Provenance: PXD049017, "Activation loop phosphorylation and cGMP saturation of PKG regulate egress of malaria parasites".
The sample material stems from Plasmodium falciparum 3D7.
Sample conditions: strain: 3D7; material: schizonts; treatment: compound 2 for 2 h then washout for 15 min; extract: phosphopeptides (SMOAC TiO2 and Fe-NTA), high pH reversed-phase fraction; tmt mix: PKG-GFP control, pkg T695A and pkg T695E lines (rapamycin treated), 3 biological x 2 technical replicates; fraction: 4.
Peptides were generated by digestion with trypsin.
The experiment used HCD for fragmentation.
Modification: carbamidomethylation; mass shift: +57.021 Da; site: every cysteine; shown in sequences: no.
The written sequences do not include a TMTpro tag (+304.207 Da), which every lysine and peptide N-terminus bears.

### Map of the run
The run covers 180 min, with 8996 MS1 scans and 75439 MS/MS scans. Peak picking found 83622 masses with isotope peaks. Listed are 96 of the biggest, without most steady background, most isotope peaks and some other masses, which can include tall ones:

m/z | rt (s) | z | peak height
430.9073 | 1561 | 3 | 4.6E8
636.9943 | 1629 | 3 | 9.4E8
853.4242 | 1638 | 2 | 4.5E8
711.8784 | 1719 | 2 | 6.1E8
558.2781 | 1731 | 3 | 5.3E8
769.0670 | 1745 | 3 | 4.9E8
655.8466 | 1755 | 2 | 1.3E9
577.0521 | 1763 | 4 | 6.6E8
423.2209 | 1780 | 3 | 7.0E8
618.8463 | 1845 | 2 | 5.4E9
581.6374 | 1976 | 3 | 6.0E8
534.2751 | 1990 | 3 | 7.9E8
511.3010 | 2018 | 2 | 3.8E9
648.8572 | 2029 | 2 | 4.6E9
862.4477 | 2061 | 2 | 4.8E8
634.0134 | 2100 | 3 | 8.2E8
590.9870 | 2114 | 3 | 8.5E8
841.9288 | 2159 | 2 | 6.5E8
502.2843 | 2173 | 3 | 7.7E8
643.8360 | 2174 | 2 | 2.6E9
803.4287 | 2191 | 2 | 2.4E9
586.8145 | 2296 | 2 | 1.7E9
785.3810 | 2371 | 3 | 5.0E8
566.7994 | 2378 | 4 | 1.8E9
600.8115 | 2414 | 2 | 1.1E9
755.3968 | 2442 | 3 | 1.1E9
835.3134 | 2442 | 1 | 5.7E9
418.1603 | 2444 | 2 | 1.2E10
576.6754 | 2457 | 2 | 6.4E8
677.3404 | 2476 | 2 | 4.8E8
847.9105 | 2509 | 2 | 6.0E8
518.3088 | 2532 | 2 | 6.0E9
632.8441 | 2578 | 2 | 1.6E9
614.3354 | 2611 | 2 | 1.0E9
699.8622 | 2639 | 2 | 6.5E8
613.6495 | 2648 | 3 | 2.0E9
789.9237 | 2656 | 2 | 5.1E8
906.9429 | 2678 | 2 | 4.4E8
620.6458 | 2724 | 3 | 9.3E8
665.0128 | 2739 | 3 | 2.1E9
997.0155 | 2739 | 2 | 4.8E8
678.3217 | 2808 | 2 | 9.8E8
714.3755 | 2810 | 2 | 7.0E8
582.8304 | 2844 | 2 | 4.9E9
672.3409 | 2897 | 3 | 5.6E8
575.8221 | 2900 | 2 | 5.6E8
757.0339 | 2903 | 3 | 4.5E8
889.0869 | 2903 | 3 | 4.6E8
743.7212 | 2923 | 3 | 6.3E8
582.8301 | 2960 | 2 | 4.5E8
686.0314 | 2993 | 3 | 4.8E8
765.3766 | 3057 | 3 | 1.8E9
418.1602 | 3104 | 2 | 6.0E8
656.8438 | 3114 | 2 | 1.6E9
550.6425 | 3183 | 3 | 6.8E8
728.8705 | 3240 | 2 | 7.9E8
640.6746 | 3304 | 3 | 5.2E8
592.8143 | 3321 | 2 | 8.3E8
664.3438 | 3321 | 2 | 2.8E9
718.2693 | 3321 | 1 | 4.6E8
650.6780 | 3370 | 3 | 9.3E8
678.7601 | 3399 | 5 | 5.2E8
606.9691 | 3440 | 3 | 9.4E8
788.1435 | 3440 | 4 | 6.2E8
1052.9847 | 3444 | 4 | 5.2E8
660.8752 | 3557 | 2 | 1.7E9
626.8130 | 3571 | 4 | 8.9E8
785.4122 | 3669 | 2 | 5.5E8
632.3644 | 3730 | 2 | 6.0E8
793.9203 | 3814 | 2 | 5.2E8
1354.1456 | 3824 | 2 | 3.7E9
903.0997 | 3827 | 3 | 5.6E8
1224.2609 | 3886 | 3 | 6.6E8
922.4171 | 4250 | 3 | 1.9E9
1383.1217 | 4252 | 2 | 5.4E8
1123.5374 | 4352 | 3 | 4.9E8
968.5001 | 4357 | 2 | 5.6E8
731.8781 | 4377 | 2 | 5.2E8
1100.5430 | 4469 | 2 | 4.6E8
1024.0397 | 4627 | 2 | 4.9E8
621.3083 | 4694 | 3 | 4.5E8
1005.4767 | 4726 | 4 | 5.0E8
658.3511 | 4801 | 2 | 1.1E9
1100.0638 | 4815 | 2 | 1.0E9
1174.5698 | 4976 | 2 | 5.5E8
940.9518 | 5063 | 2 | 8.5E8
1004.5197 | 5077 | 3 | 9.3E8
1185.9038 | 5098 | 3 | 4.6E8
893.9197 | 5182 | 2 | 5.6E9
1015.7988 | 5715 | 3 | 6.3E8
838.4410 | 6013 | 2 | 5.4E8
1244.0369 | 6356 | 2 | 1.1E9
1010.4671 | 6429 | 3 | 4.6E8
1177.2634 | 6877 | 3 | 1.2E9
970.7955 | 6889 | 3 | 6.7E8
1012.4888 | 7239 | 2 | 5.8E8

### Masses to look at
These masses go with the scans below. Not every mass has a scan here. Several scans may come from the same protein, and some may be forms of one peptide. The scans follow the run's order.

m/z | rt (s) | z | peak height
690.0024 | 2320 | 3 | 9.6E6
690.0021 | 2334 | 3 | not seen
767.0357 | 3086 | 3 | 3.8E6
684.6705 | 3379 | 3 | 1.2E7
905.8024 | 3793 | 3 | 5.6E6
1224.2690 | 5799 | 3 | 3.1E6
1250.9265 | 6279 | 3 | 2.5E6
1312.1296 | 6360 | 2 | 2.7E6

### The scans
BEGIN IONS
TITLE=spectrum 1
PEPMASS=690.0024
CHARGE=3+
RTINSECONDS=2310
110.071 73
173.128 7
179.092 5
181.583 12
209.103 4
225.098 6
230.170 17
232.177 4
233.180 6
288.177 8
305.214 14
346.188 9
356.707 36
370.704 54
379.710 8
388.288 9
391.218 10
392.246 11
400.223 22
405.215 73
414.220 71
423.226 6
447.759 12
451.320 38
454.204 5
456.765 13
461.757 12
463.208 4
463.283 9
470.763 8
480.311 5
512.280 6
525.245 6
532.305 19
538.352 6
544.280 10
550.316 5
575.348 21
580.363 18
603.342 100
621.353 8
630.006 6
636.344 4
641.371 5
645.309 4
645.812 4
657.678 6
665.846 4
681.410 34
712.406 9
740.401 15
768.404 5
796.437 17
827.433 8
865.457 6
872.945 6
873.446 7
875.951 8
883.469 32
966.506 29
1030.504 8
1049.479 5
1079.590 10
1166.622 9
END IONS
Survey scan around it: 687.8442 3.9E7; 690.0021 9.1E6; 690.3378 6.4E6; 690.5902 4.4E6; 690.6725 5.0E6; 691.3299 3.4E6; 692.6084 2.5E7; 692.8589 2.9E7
Call: SASAHS(ph)IM(ox)SDTEK (good) / SAS(ph)AHSIM(ox)SDTEK (speculative)
Labelled peaks, assuming the first: [(451.320, "y1"), (580.363, "y2"), (681.410, "y3"), (796.437, "y4"), (883.469, "y5"), (1030.504, "y6"), (392.246, "b1"), (463.283, "b2"), (550.316, "b3"), (621.353, "b4"), (379.710, "b5++"), (463.208, "b6++"), (865.457, "y5-H2O"), (966.506, "y6-CH4SO"), (1079.590, "y7-CH4SO"), (532.305, "b3-H2O"), (603.342, "b4-H2O"), (740.401, "b5-H2O"), (370.704, "b5-H2O++"), (827.433, "b6-H3PO4"), (414.220, "b6-H3PO4++"), (454.204, "b6-H2O++"), (470.763, "b7-H3PO4++"), (544.280, "b8-H3PO4++"), (645.309, "b10-H3PO4++"), (209.103, "AH internal"), (110.071, "immonium H"), (305.214, "cleaved tag"), (645.812, "b10-H3PO4++ M+1")]

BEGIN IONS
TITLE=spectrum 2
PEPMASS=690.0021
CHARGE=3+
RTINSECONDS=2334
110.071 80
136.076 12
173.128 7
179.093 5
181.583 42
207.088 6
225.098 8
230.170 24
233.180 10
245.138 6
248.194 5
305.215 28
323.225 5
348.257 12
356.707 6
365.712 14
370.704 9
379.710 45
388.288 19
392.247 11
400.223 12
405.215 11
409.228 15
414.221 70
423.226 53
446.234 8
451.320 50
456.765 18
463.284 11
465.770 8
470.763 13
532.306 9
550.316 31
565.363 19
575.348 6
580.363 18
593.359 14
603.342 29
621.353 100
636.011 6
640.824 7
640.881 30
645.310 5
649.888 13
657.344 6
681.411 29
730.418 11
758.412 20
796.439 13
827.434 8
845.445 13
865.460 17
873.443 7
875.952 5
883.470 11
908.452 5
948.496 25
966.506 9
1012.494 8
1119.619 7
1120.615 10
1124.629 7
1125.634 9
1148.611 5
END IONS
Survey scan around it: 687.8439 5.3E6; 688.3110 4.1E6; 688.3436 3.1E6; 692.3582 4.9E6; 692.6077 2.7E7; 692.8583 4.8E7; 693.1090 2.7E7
Same precursor as scan 1 and at about the same time. A modification may sit on another residue here, which would move the fragments between the two sites. Shared peaks include scan 1's b2, b3, b4, b5++, y1, y2, y3 and y4.
Call: SASAHSIM(ox)S(ph)DTEK (tentative) / SASAHS(ph)IM(ox)SDTEK (tentative)
Labelled peaks, assuming the first: [(451.320, "y1"), (580.363, "y2"), (681.411, "y3"), (796.439, "y4"), (392.247, "b1"), (463.284, "b2"), (550.316, "b3"), (621.353, "b4"), (758.412, "b5"), (379.710, "b5++"), (845.445, "b6"), (423.226, "b6++"), (865.460, "y5-H3PO4"), (1012.494, "y6-H3PO4"), (532.306, "b3-H2O"), (603.342, "b4-H2O"), (370.704, "b5-H2O++"), (827.434, "b6-H2O"), (414.221, "b6-H2O++"), (470.763, "b7-H2O++"), (645.310, "b10-H3PO4++"), (593.359, "a4"), (730.418, "a5"), (657.344, "precursor-H3PO4+++"), (207.088, "HS-H2O internal"), (225.098, "HS internal"), (110.071, "immonium H"), (305.215, "cleaved tag")]

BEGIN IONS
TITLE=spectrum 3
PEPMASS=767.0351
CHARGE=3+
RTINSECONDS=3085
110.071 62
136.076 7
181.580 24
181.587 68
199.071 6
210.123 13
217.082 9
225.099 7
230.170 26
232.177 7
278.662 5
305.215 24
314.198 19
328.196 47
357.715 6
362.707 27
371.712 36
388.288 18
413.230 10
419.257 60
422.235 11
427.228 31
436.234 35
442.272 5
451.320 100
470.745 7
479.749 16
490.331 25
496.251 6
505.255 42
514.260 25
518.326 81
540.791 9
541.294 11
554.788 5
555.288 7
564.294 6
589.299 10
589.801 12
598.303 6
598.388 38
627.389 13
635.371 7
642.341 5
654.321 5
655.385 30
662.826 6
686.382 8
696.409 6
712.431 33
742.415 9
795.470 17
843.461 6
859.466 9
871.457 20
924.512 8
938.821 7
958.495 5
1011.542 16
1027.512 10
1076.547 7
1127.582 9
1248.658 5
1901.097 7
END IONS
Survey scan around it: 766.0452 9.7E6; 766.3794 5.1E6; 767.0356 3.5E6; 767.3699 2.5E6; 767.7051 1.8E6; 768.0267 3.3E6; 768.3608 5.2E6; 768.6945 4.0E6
Call: NVHSESS(ph)VSEM(ox)NFK (good) / NVHSESSVS(ph)EM(ox)NFK (speculative)
Labelled peaks, assuming the first: [(451.320, "y1"), (598.388, "y2"), (712.431, "y3"), (859.466, "y4"), (419.257, "b1"), (518.326, "b2"), (655.385, "b3"), (328.196, "b3++"), (742.415, "b4"), (371.712, "b4++"), (871.457, "b5"), (436.234, "b5++"), (958.495, "b6"), (479.749, "b6++"), (795.470, "y4-CH4SO"), (924.512, "y5-CH4SO"), (1011.542, "y6-CH4SO"), (362.707, "b4-H2O++"), (427.228, "b5-H2O++"), (470.745, "b6-H2O++"), (1027.512, "b7-H3PO4"), (514.260, "b7-H3PO4++"), (490.331, "a2"), (627.389, "a3"), (843.461, "a5"), (199.071, "SE-H2O internal"), (217.082, "SE internal"), (225.099, "HS internal"), (110.071, "immonium H"), (305.215, "cleaved tag")]

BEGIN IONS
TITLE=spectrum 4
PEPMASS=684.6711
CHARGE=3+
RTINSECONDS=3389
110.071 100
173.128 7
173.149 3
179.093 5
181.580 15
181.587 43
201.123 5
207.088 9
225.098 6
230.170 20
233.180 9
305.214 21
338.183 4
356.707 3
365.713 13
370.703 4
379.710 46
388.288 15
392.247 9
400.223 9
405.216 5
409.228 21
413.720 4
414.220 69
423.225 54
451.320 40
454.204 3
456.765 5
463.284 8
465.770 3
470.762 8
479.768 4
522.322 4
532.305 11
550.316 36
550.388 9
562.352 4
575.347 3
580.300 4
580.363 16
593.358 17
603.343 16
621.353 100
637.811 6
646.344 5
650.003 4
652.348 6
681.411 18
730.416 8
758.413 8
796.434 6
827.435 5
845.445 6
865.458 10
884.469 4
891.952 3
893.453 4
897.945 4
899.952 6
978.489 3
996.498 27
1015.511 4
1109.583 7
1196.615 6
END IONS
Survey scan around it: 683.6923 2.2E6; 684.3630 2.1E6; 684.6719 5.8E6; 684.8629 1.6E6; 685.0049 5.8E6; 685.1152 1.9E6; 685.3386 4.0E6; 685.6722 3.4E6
Relative to scan 1, this peptide measures about 15.99 Da lighter. Shared peaks include scan 1's b2, b3, b4, b5++, y1, y2, y3 and y4.
Call: SASAHSIMS(ph)DTEK (firm)
Labelled peaks: [(451.320, "y1"), (580.363, "y2"), (681.411, "y3"), (796.434, "y4"), (392.247, "b1"), (463.284, "b2"), (550.316, "b3"), (621.353, "b4"), (758.413, "b5"), (379.710, "b5++"), (845.445, "b6"), (423.225, "b6++"), (479.768, "b7++"), (562.352, "y2-H2O"), (865.458, "y5-H3PO4"), (996.498, "y6-H3PO4"), (1109.583, "y7-H3PO4"), (1196.615, "y8-H3PO4"), (532.305, "b3-H2O"), (603.343, "b4-H2O"), (370.703, "b5-H2O++"), (827.435, "b6-H2O"), (414.220, "b6-H2O++"), (470.762, "b7-H2O++"), (522.322, "a3"), (593.358, "a4"), (730.416, "a5"), (173.128, "SI-CO internal"), (201.123, "SI internal"), (207.088, "HS-H2O internal"), (225.098, "HS internal"), (338.183, "HSI internal"), (110.071, "immonium H"), (305.214, "cleaved tag")]

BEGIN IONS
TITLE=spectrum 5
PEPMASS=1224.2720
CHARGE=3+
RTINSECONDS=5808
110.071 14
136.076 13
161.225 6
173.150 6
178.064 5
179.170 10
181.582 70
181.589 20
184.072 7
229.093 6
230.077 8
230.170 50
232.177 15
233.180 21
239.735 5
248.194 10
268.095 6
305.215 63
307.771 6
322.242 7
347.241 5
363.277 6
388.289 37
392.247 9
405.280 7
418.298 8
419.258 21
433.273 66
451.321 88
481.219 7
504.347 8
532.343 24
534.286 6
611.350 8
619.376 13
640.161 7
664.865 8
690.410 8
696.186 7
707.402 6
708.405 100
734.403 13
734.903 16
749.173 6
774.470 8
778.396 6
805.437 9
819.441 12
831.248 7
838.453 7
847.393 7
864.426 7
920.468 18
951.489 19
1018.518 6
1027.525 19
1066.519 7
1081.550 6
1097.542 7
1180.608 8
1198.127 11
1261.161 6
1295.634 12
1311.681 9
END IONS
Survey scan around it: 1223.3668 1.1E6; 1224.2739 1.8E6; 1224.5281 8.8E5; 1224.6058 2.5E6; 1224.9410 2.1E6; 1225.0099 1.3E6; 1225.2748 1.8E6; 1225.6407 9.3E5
Call: QVSADDKDVS(ph)NSSELLDLDNEPCK (speculative) / QVSADDKDVSNS(ph)SELLDLDNEPCK (speculative) / QVSADDKDVSNSS(ph)ELLDLDNEPCK (speculative)
Labelled peaks, assuming the first: [(451.321, "y1"), (611.350, "y2"), (708.405, "y3"), (951.489, "y5"), (1066.519, "y6"), (433.273, "b1"), (532.343, "b2"), (619.376, "b3"), (690.410, "b4"), (805.437, "b5"), (920.468, "b6"), (734.403, "b8++"), (819.441, "y4-H2O"), (1311.681, "b19-H3PO4++"), (405.280, "a1"), (504.347, "a2"), (778.396, "DDKD internal"), (305.215, "cleaved tag"), (734.903, "b8++ M+1")]

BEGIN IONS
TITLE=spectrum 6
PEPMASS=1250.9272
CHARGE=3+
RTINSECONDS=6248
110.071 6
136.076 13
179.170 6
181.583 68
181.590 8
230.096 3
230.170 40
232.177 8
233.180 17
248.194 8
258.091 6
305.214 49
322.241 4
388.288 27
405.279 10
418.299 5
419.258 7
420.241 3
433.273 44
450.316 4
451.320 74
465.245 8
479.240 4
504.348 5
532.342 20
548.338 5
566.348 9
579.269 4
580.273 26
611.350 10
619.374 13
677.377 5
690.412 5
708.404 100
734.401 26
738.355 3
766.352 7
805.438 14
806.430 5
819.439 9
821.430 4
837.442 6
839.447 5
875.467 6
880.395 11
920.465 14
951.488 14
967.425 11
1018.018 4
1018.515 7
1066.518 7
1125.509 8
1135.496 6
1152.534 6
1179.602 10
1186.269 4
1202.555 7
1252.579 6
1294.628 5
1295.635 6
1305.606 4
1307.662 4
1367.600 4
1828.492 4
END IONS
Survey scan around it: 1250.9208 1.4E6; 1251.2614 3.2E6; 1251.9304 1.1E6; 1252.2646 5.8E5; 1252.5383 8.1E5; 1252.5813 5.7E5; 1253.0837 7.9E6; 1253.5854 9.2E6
Call: QVSADDKDVS(ph)NS(ph)SELLDLDNEPCK (tentative) / QVSADDKDVS(ph)NSS(ph)ELLDLDNEPCK (tentative) / QVSADDKDVSNS(ph)S(ph)ELLDLDNEPCK (speculative)
Labelled peaks, assuming the first: [(451.320, "y1"), (611.350, "y2"), (708.404, "y3"), (837.442, "y4"), (951.488, "y5"), (1066.518, "y6"), (1179.602, "y7"), (1294.628, "y8"), (433.273, "b1"), (532.342, "b2"), (619.374, "b3"), (690.412, "b4"), (805.438, "b5"), (920.465, "b6"), (734.401, "b8++"), (819.439, "y4-H2O"), (875.467, "b11-H3PO4++"), (405.279, "a1"), (504.348, "a2"), (230.096, "PC-CO internal"), (258.091, "PC internal"), (548.338, "DK internal"), (305.214, "cleaved tag"), (1295.635, "y8 M+1")]

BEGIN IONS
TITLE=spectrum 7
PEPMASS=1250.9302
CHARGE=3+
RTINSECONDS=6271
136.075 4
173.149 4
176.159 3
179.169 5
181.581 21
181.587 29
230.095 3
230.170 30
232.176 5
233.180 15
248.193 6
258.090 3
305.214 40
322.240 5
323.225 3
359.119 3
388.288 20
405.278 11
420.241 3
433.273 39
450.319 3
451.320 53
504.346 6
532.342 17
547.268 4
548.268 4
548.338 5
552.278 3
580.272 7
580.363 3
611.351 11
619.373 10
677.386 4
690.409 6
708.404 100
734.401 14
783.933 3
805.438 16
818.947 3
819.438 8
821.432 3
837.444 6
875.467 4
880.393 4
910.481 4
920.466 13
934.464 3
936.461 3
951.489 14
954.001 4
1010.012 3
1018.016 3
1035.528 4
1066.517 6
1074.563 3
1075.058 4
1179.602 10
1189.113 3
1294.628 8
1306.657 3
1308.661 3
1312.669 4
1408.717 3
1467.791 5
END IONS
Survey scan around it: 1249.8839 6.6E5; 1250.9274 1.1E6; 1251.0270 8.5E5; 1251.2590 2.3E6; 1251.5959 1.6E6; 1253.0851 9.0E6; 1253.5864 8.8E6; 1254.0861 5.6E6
Call: QVSADDKDVS(ph)NSS(ph)ELLDLDNEPCK (tentative) / QVSADDKDVS(ph)NS(ph)SELLDLDNEPCK (tentative) / QVSADDKDVSNS(ph)S(ph)ELLDLDNEPCK (speculative)
Labelled peaks, assuming the first: [(451.320, "y1"), (611.351, "y2"), (708.404, "y3"), (837.444, "y4"), (951.489, "y5"), (1066.517, "y6"), (1179.602, "y7"), (1294.628, "y8"), (433.273, "b1"), (532.342, "b2"), (619.373, "b3"), (690.409, "b4"), (805.438, "b5"), (920.466, "b6"), (1467.791, "b8"), (734.401, "b8++"), (783.933, "b9++"), (819.438, "y4-H2O"), (934.464, "y5-NH3"), (875.467, "b11-H3PO4++"), (405.278, "a1"), (504.346, "a2"), (230.095, "PC-CO internal"), (258.090, "PC internal"), (359.119, "DNE internal"), (548.338, "DK internal"), (305.214, "cleaved tag")]

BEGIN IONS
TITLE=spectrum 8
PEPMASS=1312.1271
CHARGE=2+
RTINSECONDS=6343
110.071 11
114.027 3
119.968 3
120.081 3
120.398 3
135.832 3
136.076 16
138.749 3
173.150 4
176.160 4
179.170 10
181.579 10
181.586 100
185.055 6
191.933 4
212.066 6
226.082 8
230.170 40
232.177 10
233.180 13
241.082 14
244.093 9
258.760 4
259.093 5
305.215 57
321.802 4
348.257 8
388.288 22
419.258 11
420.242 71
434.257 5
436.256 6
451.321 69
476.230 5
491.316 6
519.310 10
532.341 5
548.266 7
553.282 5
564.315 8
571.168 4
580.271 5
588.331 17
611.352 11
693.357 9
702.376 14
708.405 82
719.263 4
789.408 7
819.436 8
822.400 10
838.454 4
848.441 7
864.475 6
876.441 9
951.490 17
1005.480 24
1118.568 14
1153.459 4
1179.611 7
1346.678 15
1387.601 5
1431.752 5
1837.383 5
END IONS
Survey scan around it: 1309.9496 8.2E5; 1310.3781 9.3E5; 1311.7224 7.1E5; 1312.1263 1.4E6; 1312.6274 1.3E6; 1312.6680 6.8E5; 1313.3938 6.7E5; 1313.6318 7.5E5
Call: DVS(ph)NSSELLDLDNEPCK (fair) / DVSNS(ph)SELLDLDNEPCK (speculative) / DVSNSS(ph)ELLDLDNEPCK (speculative)
Labelled peaks, assuming the first: [(451.321, "y1"), (611.352, "y2"), (708.405, "y3"), (951.490, "y5"), (1179.611, "y7"), (420.242, "b1"), (519.310, "b2"), (819.436, "y4-H2O"), (588.331, "b3-H3PO4"), (702.376, "b4-H3PO4"), (789.408, "b5-H3PO4"), (876.441, "b6-H3PO4"), (1005.480, "b7-H3PO4"), (1118.568, "b8-H3PO4"), (1346.678, "b10-H3PO4"), (491.316, "a2"), (226.082, "NE-H2O internal"), (244.093, "NE internal"), (305.215, "cleaved tag")]

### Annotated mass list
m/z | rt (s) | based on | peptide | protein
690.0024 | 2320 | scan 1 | SASAHS(ph)IM(ox)SDTEK (site uncertain) | Exported lipase 2 (Q8IK20)
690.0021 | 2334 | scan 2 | SASAHSIM(ox)S(ph)DTEK (site uncertain) | Exported lipase 2 (Q8IK20)
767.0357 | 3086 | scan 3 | NVHSESS(ph)VSEM(ox)NFK (site uncertain) | Exported lipase 2 (Q8IK20)
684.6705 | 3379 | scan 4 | SASAHSIMS(ph)DTEK | Exported lipase 2 (Q8IK20)
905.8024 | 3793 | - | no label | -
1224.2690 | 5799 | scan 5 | QVSADDKDVS(ph)NSSELLDLDNEPCK (site uncertain) | Exported lipase 2 (Q8IK20)
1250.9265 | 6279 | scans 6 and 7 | QVSADDKDVS(ph)NS(ph)SELLDLDNEPCK (site uncertain) | Exported lipase 2 (Q8IK20)
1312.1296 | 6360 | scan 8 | DVS(ph)NSSELLDLDNEPCK (site uncertain) | Exported lipase 2 (Q8IK20)

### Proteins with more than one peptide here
- Scans 1, 2, 3, 4, 5, 6, 7 and 8: 4 peptides of Exported lipase 2 (PF3D7_1001600, Q8IK20). These scans cover residues 313-325, 333-346 and 651-674 of its 763 residues.